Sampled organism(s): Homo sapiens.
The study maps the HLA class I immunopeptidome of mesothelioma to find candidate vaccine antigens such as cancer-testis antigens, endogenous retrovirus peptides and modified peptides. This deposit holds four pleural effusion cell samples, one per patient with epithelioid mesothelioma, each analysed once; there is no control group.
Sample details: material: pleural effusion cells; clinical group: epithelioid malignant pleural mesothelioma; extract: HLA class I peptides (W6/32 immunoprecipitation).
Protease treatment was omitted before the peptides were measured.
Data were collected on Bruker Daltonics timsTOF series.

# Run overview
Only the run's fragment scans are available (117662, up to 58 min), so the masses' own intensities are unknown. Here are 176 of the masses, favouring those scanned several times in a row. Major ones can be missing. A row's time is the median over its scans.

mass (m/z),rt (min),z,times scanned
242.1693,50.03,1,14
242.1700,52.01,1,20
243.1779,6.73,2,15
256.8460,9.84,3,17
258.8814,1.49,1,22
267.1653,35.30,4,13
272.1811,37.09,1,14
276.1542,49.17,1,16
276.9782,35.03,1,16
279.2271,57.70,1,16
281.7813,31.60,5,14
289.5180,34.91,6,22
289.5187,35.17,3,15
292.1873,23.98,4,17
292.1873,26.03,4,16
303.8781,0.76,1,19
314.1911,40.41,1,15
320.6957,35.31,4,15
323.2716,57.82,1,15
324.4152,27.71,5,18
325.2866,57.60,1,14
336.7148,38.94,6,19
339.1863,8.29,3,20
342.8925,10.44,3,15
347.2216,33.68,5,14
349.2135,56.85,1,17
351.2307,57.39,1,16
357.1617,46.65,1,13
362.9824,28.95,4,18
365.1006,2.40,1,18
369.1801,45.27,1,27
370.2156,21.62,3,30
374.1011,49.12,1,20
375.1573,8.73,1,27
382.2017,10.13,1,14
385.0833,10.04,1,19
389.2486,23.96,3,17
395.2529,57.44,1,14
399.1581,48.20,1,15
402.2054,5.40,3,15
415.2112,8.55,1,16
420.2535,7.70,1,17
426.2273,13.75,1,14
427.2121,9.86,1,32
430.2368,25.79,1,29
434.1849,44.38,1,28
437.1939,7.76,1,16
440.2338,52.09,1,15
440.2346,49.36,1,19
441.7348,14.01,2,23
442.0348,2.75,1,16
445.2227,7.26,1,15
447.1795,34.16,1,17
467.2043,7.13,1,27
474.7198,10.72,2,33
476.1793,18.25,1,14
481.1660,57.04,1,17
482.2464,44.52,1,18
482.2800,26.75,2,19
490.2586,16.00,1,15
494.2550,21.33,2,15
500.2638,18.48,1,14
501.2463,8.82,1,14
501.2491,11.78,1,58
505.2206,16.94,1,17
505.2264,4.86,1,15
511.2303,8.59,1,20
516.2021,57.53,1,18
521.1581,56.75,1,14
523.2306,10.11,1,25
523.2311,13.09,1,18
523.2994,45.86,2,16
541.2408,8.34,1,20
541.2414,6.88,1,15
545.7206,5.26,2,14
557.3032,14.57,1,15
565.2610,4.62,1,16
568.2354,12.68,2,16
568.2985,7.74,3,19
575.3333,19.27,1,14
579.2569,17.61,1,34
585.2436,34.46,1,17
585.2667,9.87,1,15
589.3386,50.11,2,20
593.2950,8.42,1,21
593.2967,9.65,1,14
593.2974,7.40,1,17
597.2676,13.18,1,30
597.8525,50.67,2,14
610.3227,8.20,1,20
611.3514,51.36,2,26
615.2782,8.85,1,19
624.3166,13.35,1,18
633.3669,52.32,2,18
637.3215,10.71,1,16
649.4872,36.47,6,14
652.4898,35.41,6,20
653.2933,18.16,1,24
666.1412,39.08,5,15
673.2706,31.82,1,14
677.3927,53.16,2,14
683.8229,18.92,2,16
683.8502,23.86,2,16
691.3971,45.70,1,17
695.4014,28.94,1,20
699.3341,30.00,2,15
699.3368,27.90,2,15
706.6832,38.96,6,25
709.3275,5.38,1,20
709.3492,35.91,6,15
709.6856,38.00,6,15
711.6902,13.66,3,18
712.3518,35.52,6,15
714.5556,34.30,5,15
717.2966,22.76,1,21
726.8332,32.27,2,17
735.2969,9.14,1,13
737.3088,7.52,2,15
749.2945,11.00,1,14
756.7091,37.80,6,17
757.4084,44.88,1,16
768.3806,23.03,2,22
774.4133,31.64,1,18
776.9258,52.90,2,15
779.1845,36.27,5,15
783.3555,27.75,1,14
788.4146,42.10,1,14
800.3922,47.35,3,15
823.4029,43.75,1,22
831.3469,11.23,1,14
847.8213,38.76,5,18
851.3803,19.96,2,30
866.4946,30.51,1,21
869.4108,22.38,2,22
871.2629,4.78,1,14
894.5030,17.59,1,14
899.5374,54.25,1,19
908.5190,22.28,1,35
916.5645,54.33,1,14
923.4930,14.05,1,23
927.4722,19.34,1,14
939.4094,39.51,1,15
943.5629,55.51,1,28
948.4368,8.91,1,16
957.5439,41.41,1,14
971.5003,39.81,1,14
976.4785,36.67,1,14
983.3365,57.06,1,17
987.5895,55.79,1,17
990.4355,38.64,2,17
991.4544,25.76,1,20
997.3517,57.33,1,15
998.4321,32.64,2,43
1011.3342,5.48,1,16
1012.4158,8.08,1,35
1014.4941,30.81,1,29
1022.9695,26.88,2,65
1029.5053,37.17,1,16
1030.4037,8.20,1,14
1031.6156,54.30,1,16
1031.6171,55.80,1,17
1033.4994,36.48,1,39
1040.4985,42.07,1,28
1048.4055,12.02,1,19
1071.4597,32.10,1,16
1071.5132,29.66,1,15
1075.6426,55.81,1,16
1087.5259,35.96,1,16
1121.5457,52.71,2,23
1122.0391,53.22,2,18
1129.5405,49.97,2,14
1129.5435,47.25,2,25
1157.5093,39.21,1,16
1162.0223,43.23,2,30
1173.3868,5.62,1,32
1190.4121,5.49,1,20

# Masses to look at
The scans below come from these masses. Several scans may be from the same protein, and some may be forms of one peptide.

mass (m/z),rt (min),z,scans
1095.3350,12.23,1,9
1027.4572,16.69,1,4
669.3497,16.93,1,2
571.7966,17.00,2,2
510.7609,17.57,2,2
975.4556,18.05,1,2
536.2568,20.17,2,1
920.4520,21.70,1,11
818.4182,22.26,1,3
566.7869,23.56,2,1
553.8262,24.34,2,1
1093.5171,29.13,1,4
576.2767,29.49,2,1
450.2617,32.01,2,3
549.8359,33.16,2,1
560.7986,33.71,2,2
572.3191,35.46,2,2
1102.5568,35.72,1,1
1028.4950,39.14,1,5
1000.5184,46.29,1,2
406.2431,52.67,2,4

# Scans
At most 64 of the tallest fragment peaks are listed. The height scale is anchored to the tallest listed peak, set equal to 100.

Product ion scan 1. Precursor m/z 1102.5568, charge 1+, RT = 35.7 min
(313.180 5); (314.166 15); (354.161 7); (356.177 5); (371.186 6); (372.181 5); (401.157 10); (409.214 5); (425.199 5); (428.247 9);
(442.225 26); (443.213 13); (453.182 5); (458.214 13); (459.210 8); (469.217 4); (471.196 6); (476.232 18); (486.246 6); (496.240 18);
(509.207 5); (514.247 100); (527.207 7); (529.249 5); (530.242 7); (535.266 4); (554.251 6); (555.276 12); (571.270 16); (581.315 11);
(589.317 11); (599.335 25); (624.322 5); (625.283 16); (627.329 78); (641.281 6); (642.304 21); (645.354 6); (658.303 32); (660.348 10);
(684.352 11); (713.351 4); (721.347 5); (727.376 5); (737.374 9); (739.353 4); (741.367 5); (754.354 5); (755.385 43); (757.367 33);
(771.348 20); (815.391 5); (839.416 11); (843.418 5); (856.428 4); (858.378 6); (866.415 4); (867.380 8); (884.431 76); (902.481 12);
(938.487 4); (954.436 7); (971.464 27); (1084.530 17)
Top candidate: AEIEAIQESL (0.99)
From: Insulin-like growth factor-binding protein 4 (IGFBP4, P22692)
Marked peaks: internal-AIQ = 313.180; b3 = 314.166; internal-IQE = 371.186; internal-EAIQ = 442.225; b4 = 443.213; y4 = 476.232; a5 = 486.246; b5-H2O = 496.240; b5 = 514.247; y5 = 589.317; a6 = 599.335; b6 = 627.329; y6 = 660.348; b7-H2O = 737.374; b7 = 755.385; a8 = 856.428; b8-H2O = 866.415; b8 = 884.431; y8 = 902.481; b9-NH3 = 954.436; b9 = 971.464; parent-H2O = 1084.530

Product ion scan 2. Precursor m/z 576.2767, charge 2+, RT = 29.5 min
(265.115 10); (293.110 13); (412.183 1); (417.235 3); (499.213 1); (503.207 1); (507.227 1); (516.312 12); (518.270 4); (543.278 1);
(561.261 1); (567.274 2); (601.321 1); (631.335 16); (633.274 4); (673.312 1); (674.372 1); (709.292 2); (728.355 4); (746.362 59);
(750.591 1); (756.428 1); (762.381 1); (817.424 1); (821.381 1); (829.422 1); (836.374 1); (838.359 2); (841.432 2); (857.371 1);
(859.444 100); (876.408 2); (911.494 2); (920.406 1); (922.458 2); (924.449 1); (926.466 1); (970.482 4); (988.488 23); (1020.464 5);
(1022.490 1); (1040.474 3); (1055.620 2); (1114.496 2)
Top candidate: YEIDDVERL (0.99)
From: Kinesin-like protein KIF26A (KIF26A, Q9ULI4) (or a close relative)
Marked peaks: a2 = 265.115; b2 = 293.110; b4-H2O = 503.207; y4 = 516.312; parent-H2O++ = 567.274; y5 = 631.335; y6-H2O = 728.355; y6 = 746.362; y7-H2O = 841.432; y7 = 859.444; y8-H2O = 970.482; y8 = 988.488; b8 = 1020.464

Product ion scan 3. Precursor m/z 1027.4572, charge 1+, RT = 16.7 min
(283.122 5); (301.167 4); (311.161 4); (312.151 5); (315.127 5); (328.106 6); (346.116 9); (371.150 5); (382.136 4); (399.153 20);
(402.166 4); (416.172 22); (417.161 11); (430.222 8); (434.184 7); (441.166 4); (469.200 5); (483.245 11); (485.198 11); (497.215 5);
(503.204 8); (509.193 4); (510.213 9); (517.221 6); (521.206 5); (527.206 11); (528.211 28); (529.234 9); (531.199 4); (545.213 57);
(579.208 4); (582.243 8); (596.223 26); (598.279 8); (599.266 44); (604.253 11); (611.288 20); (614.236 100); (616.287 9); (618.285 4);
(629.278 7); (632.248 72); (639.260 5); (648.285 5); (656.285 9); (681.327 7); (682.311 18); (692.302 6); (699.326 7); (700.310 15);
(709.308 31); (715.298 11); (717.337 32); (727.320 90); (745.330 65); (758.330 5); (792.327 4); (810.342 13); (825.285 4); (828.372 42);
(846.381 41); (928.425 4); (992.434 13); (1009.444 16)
Top candidate: ETDAQSITY (0.99)
From: Protein ENTREP3 (ENTREP3, P81408)
Marked peaks: y2 = 283.122; internal-DAQ = 315.127; b3 = 346.116; b4-H2O = 399.153; internal-TDAQ = 416.172; b4 = 417.161; internal-QSIT = 430.222; y4 = 483.245; a5 = 517.221; b5-H2O = 527.206; b5-NH3 = 528.211; b5 = 545.213; a6 = 604.253; y5 = 611.288; b6-H2O = 614.236; b6 = 632.248; y6 = 682.311; a7 = 717.337; b7-H2O = 727.320; b7 = 745.330; b8-H2O = 828.372; b8 = 846.381; parent-H2O = 1009.444

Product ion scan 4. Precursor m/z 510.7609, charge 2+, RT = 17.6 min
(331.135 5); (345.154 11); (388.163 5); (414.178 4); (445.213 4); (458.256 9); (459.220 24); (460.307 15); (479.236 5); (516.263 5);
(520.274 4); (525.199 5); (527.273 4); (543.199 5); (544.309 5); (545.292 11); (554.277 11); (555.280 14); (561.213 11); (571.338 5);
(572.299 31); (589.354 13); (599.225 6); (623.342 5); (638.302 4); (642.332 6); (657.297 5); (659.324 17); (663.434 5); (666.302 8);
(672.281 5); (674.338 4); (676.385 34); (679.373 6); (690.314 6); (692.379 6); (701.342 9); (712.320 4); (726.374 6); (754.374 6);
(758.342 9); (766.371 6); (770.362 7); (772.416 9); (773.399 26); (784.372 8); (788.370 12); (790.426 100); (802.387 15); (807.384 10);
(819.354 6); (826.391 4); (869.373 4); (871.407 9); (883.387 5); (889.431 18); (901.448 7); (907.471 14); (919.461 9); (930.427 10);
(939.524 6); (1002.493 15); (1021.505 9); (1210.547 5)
Top candidate: TENSEKISL (0.99)
From: Tripeptidyl-peptidase 2 (TPP2, P29144)
Marked peaks: b8++ = 445.213; internal-SEKI = 458.256; internal-NSEK = 459.220; y4 = 460.307; b5-H2O = 543.199; b5 = 561.213; y5-H2O = 571.338; y5 = 589.354; b6-NH3 = 672.281; y6 = 676.385; y7-H2O = 772.416; y7-NH3 = 773.399; b7-H2O = 784.372; y7 = 790.426; b7 = 802.387; b8-H2O = 871.407; b8 = 889.431; y8-H2O = 901.448; y8 = 919.461

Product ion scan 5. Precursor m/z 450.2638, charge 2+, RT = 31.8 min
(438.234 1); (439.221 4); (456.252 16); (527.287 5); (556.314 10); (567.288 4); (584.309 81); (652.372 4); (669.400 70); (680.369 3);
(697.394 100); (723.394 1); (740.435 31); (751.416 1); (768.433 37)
Top candidate: RALDAGLAL (0.90)
From: BLOC-2 complex member HPS6 (HPS6, Q86YV9)
Marked peaks: b4-H2O = 438.234; b4-NH3 = 439.221; b4 = 456.252; b5 = 527.287; a6 = 556.314; b6-NH3 = 567.288; b6 = 584.309; a7 = 669.400; b7-NH3 = 680.369; b7 = 697.394; a8 = 740.435; b8 = 768.433

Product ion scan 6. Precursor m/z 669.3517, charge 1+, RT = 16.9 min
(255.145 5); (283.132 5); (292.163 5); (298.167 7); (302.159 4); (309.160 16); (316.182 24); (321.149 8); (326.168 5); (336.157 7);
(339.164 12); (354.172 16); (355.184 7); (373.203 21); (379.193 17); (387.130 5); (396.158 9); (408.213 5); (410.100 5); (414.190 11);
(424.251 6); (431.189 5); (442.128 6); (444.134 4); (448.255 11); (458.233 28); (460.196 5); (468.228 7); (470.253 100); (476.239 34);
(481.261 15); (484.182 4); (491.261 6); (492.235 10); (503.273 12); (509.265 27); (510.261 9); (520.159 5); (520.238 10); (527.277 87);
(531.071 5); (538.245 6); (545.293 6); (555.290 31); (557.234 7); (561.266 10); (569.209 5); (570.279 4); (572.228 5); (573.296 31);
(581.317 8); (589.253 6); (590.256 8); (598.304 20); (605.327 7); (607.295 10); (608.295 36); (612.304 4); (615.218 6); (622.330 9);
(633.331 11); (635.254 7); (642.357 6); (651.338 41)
Top candidate: AAGPGPSL (0.99)
From: Insulin-like growth factor-binding protein 4 (IGFBP4, P22692)
Marked peaks: internal-AGPG = 283.132; y3-H2O = 298.167; y3 = 316.182; b5-H2O = 336.157; internal-PGPS = 339.164; b5 = 354.172; y4 = 373.203; y5 = 470.253; y6-H2O = 509.265; y6-H2O M+1 = 510.261; b7-H2O = 520.238; y6 = 527.277; y7 = 598.304; parent-H2O = 651.338

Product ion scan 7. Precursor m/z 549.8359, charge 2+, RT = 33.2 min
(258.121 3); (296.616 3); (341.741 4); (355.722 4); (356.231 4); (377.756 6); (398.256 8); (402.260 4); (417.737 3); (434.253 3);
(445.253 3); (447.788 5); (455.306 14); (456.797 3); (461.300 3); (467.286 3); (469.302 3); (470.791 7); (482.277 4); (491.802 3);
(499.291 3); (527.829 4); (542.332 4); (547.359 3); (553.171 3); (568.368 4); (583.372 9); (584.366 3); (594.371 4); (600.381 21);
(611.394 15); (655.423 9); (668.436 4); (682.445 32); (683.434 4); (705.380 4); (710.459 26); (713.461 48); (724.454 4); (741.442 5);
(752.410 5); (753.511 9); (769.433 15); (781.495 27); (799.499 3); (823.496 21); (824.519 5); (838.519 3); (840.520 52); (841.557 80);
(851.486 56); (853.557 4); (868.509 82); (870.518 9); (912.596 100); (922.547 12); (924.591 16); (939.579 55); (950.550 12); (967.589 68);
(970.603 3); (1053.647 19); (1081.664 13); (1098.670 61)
Top candidate: WAKLRNVVL (0.99)
From: DENN domain-containing protein 4B (DENND4B, O75064)
Marked peaks: b2 = 258.121; y8++ = 456.797; b4-NH3 = 482.277; b4 = 499.291; y5 = 600.381; y6 = 713.461; a6 = 741.442; b6-NH3 = 752.410; b6 = 769.433; y7-NH3 = 824.519; a7 = 840.520; y7 = 841.557; b7-NH3 = 851.486; b7 = 868.509; y8 = 912.596; a8 = 939.579; b8-NH3 = 950.550; b8 = 967.589; parent = 1098.670

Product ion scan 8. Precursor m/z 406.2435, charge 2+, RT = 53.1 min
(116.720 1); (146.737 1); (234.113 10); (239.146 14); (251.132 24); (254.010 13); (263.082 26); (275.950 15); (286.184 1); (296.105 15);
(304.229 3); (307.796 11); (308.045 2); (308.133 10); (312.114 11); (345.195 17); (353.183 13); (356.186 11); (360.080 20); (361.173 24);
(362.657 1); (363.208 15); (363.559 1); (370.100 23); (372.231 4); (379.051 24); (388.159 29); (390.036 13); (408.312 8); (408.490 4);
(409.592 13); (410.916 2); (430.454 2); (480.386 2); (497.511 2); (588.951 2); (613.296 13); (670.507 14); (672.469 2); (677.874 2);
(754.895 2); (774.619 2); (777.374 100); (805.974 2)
Top candidate: unknown

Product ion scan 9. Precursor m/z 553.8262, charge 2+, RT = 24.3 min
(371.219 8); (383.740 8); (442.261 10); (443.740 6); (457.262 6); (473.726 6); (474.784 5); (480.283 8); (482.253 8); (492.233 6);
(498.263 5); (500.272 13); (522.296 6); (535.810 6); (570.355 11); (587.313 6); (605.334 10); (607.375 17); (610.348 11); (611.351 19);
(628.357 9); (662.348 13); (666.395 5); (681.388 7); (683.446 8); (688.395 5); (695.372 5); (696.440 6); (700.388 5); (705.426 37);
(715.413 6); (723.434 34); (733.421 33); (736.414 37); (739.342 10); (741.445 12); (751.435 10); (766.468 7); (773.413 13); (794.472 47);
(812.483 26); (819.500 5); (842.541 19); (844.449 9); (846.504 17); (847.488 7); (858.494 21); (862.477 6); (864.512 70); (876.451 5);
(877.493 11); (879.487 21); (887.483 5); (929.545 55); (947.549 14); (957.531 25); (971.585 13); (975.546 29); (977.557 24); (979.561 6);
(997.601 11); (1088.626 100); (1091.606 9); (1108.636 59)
Top candidate: ELKEKIAYL (0.99)
From: Tuftelin (TUFT1, Q9NNX1)
Marked peaks: b3 = 371.219; internal-EKIA = 442.261; b4-H2O = 482.253; b4 = 500.272; y5 = 607.375; b5-H2O = 610.348; b5 = 628.357; b6-H2O = 723.434; y6 = 736.414; b6 = 741.445; b7-H2O = 794.472; b7 = 812.483; y7-H2O = 846.504; y7-NH3 = 847.488; y7 = 864.512; a8 = 947.549; b8-H2O = 957.531; b8 = 975.546

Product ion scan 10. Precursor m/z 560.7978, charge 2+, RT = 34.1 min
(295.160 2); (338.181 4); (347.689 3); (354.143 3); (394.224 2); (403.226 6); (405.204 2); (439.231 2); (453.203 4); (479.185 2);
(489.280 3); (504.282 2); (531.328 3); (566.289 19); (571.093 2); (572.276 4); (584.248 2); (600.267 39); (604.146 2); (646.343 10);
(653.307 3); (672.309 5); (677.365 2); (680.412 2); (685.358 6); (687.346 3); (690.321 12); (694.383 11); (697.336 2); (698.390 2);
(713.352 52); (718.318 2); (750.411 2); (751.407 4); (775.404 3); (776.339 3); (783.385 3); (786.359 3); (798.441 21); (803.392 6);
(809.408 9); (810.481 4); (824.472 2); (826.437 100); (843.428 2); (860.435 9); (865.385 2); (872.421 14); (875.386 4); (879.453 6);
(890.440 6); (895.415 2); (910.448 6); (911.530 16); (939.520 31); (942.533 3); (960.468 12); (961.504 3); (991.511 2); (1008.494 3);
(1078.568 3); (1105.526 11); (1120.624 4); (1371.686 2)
Top candidate: RADQELLLY (0.75)
From: Guanine nucleotide-binding protein subunit beta-4 (GNB4, Q9HAV0), if the peptide is right
Marked peaks: y2 = 295.160; b7-NH3++ = 405.204; a5 = 572.276; b5 = 600.267; a6 = 685.358; b6 = 713.352; a7 = 798.441; b7-NH3 = 809.408; b7 = 826.437; a8 = 911.530; b8 = 939.520

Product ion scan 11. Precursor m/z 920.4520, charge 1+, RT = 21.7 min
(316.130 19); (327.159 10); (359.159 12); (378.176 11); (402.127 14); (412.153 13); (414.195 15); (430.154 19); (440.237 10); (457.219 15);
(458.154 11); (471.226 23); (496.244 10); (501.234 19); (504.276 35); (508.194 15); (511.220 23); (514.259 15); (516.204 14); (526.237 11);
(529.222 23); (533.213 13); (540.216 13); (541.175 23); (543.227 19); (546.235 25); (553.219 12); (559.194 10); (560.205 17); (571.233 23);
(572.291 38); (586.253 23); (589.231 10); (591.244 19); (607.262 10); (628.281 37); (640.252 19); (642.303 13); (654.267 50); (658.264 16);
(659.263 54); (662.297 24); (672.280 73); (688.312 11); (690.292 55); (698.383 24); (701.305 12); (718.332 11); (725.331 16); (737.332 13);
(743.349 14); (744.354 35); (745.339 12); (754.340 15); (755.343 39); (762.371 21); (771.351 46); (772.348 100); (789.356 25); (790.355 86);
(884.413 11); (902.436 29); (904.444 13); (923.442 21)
Top candidate: LEDSSGTVL (0.90)
From: Angiomotin-like protein 2 (AMOTL2, Q9Y2J4)
Marked peaks: b6-H2O = 571.233; b6 = 589.231; a7 = 662.297; b7-H2O = 672.280; b7 = 690.292; b8-H2O = 771.351; b8 = 789.356; parent-H2O = 902.436

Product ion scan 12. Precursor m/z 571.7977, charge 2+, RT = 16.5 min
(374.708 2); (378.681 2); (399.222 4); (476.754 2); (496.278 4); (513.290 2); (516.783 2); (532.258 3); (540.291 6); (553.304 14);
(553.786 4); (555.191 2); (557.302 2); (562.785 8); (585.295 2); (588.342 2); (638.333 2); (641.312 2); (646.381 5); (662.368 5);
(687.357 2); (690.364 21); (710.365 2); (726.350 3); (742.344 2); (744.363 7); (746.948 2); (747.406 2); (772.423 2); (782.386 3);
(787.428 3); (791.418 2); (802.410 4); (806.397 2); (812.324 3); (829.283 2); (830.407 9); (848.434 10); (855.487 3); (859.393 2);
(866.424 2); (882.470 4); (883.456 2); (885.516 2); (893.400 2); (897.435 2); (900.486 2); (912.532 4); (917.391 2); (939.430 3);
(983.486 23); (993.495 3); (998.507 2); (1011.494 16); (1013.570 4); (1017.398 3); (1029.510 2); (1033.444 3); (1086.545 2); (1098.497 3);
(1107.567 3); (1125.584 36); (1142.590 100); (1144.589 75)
Top candidate: RELPGHTGYL (0.99)
From: Guanine nucleotide-binding protein subunit beta-4 (GNB4, Q9HAV0) (or a close relative)
Marked peaks: b4 = 496.278; b5 = 553.304; parent-H2O++ = 562.785; a6 = 662.368; b6 = 690.364; y7-H2O = 726.350; y7 = 744.363; b7 = 791.418; b8-H2O = 830.407; b8 = 848.434; a9 = 983.486; b9-H2O = 993.495; b9 = 1011.494; parent = 1142.590

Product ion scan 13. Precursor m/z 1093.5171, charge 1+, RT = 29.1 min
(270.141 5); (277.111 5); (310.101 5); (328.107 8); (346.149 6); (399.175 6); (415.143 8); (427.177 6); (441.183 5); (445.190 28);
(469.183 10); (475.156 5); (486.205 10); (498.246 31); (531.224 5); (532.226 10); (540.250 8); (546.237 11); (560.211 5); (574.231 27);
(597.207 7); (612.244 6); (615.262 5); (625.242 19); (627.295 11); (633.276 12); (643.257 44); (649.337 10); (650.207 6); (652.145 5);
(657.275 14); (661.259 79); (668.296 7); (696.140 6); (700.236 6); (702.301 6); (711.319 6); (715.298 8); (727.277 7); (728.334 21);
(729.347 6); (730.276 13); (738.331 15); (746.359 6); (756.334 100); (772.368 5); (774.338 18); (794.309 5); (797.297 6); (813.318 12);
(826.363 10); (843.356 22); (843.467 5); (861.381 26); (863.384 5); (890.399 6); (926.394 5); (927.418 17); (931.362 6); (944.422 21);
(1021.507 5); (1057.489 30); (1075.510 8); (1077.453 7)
Top candidate: SEVEESISTL (0.99)
From: COMM domain-containing protein 1 (COMMD1, Q8N668)
Marked peaks: b4 = 445.190; a5 = 546.237; b5 = 574.231; a6 = 633.276; b6-H2O = 643.257; y6 = 649.337; b6 = 661.259; a7 = 746.359; b7-H2O = 756.334; b7 = 774.338; b8-H2O = 843.356; b8 = 861.381; b9-H2O = 944.422; parent-H2O = 1075.510

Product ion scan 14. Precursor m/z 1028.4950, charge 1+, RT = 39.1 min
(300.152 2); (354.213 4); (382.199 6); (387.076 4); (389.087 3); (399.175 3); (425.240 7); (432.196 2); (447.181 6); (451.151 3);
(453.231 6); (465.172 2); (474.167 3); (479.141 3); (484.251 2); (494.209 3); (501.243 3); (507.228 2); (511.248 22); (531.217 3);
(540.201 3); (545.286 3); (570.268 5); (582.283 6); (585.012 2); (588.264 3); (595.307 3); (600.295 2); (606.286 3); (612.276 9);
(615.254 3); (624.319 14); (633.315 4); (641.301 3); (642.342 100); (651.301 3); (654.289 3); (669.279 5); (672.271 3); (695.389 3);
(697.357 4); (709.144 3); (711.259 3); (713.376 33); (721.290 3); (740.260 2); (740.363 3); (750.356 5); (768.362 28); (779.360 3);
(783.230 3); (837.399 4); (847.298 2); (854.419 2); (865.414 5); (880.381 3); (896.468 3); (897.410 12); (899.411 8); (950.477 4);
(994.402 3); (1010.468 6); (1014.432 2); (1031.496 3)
Top candidate: WEAPQGVEL (0.98)
From: BLOC-2 complex member HPS6 (HPS6, Q86YV9)
Marked peaks: internal-PQGVE = 511.248; y5 = 545.286; b5 = 612.276; y6-H2O = 624.319; a6 = 641.301; y6 = 642.342; b6-H2O = 651.301; b6 = 669.279; y7 = 713.376; a7 = 740.363; b7-H2O = 750.356; b7 = 768.362; b8-NH3 = 880.381; b8 = 897.410; parent-H2O = 1010.468

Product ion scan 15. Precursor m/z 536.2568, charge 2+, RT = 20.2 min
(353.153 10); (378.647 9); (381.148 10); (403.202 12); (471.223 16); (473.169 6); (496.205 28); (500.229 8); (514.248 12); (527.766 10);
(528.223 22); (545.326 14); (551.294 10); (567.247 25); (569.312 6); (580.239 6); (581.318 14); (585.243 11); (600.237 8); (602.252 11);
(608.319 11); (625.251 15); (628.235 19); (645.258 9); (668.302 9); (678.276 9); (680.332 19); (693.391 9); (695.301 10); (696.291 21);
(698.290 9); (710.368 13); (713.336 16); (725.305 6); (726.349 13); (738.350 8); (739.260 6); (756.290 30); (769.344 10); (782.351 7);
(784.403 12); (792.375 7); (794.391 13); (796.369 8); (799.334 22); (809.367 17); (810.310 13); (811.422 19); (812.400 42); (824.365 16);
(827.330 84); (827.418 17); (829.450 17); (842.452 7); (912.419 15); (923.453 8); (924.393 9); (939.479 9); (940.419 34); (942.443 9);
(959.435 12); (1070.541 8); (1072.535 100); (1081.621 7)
Top candidate: METEHQALL (0.99)
From: Tuftelin (TUFT1, Q9NNX1)
Marked peaks: b6++ = 378.647; b4-H2O = 473.169; internal-TEHQ = 496.205; y5 = 581.318; a5 = 600.237; b5 = 628.235; y6 = 710.368; b6-NH3 = 739.260; b6 = 756.290; y7-NH3 = 794.391; a7 = 799.334; b7-NH3 = 810.310; y7 = 811.422; b7 = 827.330; a8 = 912.419; y8-NH3 = 923.453; b8 = 940.419

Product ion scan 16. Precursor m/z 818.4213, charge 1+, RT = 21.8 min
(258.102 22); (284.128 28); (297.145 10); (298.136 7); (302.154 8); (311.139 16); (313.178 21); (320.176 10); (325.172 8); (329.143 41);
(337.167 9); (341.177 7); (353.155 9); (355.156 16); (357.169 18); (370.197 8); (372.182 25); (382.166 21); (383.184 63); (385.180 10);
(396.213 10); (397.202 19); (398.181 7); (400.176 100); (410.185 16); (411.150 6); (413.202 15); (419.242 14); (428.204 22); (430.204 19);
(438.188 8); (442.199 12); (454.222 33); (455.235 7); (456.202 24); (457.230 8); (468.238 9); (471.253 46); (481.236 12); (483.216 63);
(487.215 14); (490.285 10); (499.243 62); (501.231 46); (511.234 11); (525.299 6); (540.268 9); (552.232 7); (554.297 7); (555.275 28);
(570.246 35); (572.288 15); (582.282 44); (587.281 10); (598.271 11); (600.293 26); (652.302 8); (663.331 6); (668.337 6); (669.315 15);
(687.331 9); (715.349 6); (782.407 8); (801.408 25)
Top candidate: GEAAAVTSL (0.85); or AQEAVTLS (0.10)
The fragments do not clearly separate these candidates.
From: Bifunctional peptidase and (3S)-lysyl hydroxylase JMJD7 (JMJD7, P0C870)
Marked peaks for the leading candidate: b3 = 258.102; b4-H2O = 311.139; internal-AAAV = 313.178; y3 = 320.176; b4 = 329.143; a5 = 372.182; b5-H2O = 382.166; b5 = 400.176; y4 = 419.242; a6 = 471.253; b6-H2O = 481.236; y5 = 490.285; b6 = 499.243; a7 = 572.288; b7-H2O = 582.282; b7 = 600.293; b8-H2O = 669.315; b8 = 687.331; parent-NH3 = 801.408

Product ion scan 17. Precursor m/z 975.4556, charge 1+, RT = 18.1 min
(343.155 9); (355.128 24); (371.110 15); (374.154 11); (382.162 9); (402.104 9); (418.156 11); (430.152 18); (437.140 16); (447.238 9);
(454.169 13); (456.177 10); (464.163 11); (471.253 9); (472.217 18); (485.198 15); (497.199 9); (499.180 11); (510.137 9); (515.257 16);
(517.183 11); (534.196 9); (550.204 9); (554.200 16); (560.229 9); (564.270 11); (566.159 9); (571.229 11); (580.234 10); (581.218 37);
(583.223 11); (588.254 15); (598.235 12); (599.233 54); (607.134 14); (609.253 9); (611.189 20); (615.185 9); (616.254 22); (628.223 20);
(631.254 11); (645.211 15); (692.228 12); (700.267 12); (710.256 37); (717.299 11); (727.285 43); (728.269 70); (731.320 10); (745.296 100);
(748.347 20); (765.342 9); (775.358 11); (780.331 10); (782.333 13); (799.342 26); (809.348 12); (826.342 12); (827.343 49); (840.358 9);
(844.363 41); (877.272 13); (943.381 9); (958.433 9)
Top candidate: VENEGSEVL (0.99)
From: DENN domain-containing protein 4B (DENND4B, O75064)
Marked peaks: b3 = 343.155; internal-ENEG = 430.152; y4 = 447.238; b4 = 472.217; a6 = 588.254; b6-H2O = 598.235; b6-NH3 = 599.233; b6 = 616.254; a7 = 717.299; b7-H2O = 727.285; b7-NH3 = 728.269; b7 = 745.296; b8-H2O = 826.342; b8-NH3 = 827.343; b8 = 844.363; parent-NH3 = 958.433

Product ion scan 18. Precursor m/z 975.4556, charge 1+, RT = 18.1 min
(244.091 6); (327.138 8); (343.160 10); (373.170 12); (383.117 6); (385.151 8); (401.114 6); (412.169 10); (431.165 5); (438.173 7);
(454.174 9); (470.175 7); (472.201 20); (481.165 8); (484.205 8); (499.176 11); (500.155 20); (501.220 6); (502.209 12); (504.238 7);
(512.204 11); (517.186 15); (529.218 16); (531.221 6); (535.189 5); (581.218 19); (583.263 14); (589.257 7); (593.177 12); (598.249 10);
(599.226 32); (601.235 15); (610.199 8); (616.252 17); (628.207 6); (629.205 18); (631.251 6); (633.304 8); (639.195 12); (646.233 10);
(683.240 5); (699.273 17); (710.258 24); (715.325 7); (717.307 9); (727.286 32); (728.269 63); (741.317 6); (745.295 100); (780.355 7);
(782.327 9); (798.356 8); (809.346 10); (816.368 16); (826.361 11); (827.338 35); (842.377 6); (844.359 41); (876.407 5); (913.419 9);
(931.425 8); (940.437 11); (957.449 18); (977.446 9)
Same precursor as scan 17 and at about the same time. The peaks in common include scan 17's b3, b6, b7 and b8.
Top candidate: VENEGSEVL (0.99)
From: DENN domain-containing protein 4B (DENND4B, O75064)
Marked peaks: internal-EN = 244.091; b3 = 343.160; internal-GSEV = 373.170; b4 = 472.201; a5 = 501.220; b5-NH3 = 512.204; b5 = 529.218; b6-H2O = 598.249; b6-NH3 = 599.226; b6 = 616.252; y6 = 633.304; a7 = 717.307; b7-H2O = 727.286; b7-NH3 = 728.269; b7 = 745.295; a8 = 816.368; b8-H2O = 826.361; b8-NH3 = 827.338; b8 = 844.359; parent-H2O = 957.449

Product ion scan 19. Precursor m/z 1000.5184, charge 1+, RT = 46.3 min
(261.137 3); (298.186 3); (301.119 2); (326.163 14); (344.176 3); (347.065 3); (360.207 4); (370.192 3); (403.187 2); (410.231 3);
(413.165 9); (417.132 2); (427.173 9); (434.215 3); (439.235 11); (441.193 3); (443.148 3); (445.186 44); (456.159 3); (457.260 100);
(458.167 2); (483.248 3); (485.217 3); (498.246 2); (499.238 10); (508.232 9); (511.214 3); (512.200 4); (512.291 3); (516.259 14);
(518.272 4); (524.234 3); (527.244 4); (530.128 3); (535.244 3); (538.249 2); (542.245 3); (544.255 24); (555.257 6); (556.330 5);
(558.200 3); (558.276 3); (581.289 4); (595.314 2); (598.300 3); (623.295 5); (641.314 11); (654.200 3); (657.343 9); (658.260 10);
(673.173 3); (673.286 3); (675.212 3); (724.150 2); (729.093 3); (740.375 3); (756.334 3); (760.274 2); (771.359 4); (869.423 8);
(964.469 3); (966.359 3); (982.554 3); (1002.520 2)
Top candidate: SELDVPVEI (0.99)
From: Protein strawberry notch homolog 1 (SBNO1, A3KN83)
Marked peaks: y2 = 261.137; internal-PVE = 326.163; y3 = 360.207; b4-H2O = 427.173; b4 = 445.186; y4 = 457.260; a5 = 516.259; b5 = 544.255; y5 = 556.330; b6-H2O = 623.295; b6 = 641.314; b7 = 740.375; b8 = 869.423

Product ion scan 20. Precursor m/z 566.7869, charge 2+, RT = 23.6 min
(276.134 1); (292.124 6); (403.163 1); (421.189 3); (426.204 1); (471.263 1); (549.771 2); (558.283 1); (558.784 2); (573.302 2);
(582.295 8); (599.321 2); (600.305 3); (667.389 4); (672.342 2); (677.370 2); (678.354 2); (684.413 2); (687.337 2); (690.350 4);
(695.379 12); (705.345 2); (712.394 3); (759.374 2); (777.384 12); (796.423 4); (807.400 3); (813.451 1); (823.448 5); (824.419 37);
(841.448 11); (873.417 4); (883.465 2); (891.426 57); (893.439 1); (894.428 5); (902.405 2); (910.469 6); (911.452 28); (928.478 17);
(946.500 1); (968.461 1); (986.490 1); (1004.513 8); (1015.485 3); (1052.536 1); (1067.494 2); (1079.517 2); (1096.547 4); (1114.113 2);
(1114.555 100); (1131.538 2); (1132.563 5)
Top candidate: QLNSRIESW (0.99)
From: Selenocysteine insertion sequence-binding protein 2-like (SECISBP2L, Q93073)
Marked peaks: y2 = 292.124; y3-H2O = 403.163; internal-LNSR = 471.263; b5-NH3 = 582.295; b5 = 599.321; y5-H2O = 672.342; y5 = 690.350; b6-NH3 = 695.379; y6-H2O = 759.374; y6 = 777.384; a7 = 813.451; b7-NH3 = 824.419; b7 = 841.448; y7-H2O = 873.417; y7 = 891.426; b8-H2O = 910.469; b8-NH3 = 911.452; b8 = 928.478; y8-H2O = 986.490; y8 = 1004.513; parent = 1132.563

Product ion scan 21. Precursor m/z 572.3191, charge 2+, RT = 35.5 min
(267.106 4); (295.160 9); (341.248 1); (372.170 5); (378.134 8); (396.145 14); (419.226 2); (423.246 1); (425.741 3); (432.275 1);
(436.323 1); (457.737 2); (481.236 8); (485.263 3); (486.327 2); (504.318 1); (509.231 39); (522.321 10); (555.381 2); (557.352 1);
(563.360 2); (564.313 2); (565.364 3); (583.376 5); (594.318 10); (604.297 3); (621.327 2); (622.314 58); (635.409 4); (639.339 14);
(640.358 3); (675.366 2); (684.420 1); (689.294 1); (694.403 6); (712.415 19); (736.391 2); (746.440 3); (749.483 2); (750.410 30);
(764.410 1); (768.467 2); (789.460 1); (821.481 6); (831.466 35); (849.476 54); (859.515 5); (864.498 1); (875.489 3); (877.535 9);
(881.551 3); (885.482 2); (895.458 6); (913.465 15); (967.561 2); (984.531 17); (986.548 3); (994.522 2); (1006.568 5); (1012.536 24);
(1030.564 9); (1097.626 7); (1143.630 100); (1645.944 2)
Top candidate: HEEIIKVYL (0.99)
From: Tuftelin (TUFT1, Q9NNX1)
Marked peaks: b2 = 267.106; y2 = 295.160; internal-IKV = 341.248; internal-EEI = 372.170; b3-H2O = 378.134; b3 = 396.145; a4 = 481.236; internal-EEII = 485.263; y4-H2O = 504.318; b4 = 509.231; y4 = 522.321; a5 = 594.318; b5-H2O = 604.297; b5 = 622.314; y5 = 635.409; b6 = 750.410; a7 = 821.481; b7-H2O = 831.466; b7 = 849.476; y7-H2O = 859.515; y7 = 877.535; a8 = 984.531; b8-H2O = 994.522; y8 = 1006.568; b8 = 1012.536; parent = 1143.630

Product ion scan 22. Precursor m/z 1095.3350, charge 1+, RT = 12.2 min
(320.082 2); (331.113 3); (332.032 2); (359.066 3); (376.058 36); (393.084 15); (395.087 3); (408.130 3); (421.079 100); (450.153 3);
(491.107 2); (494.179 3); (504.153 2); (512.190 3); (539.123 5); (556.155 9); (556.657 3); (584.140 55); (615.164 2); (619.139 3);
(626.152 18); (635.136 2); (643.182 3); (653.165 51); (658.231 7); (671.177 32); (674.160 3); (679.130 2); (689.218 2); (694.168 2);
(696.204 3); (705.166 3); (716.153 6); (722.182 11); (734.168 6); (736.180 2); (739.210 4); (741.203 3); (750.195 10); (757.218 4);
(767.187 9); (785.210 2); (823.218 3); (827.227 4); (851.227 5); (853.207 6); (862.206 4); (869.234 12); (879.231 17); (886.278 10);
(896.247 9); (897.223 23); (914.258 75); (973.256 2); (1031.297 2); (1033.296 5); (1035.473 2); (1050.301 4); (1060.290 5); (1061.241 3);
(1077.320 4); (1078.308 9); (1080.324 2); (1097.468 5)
Top candidate: SECCCASTEY (0.70)
From: Fibrillin-1 (FBN1, P35555), if the peptide is right
Marked peaks: b3 = 320.082; b8-H2O = 767.187; b8 = 785.210; a9 = 886.278; b9-H2O = 896.247; b9 = 914.258; parent-H2O = 1077.320; parent-NH3 = 1078.308

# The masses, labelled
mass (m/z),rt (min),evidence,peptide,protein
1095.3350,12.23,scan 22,SECCCASTEY (uncertain),"FBN1, if the peptide is right"
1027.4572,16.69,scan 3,ETDAQSITY,ENTREP3
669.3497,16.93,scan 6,AAGPGPSL,IGFBP4
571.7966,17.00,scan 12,RELPGHTGYL,GNB4 (or a close relative)
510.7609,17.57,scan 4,TENSEKISL,TPP2
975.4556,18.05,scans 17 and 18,VENEGSEVL,DENND4B
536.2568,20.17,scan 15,METEHQALL,TUFT1
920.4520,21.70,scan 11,LEDSSGTVL,AMOTL2
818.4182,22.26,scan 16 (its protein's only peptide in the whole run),GEAAAVTSL,JMJD7 (rests on one peptide)
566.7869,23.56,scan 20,QLNSRIESW,SECISBP2L
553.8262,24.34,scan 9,ELKEKIAYL,TUFT1
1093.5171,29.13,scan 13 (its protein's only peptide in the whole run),SEVEESISTL,COMMD1 (rests on one peptide)
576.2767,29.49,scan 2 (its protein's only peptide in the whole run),YEIDDVERL,KIF26A (or a close relative) (rests on one peptide)
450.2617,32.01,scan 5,RALDAGLAL,HPS6
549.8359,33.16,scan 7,WAKLRNVVL,DENND4B
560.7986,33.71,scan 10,RADQELLLY (uncertain),"GNB4, if the peptide is right"
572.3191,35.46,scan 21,HEEIIKVYL,TUFT1
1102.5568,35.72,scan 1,AEIEAIQESL,IGFBP4
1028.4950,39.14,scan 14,WEAPQGVEL,HPS6
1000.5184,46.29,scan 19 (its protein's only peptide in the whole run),SELDVPVEI,SBNO1 (rests on one peptide)
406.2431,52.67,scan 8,unassigned,-

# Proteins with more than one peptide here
- Scans 1 and 6: 2 peptides of Insulin-like growth factor-binding protein 4 (IGFBP4, P22692). These scans cover residues 13-20 and 104-113 of its 258 residues.
- Scans 5 and 14: 2 peptides of BLOC-2 complex member HPS6 (HPS6, Q86YV9). These scans cover residues 388-396 and 651-659 of its 775 residues.
- Scans 7, 17 and 18: 2 peptides of DENN domain-containing protein 4B (DENND4B, O75064). These scans cover residues 874-882 and 1280-1288 of its 1496 residues.
- Scans 9, 15 and 21: 3 peptides of Tuftelin (TUFT1, Q9NNX1). These scans cover residues 74-82, 239-247 and 325-333 of its 390 residues.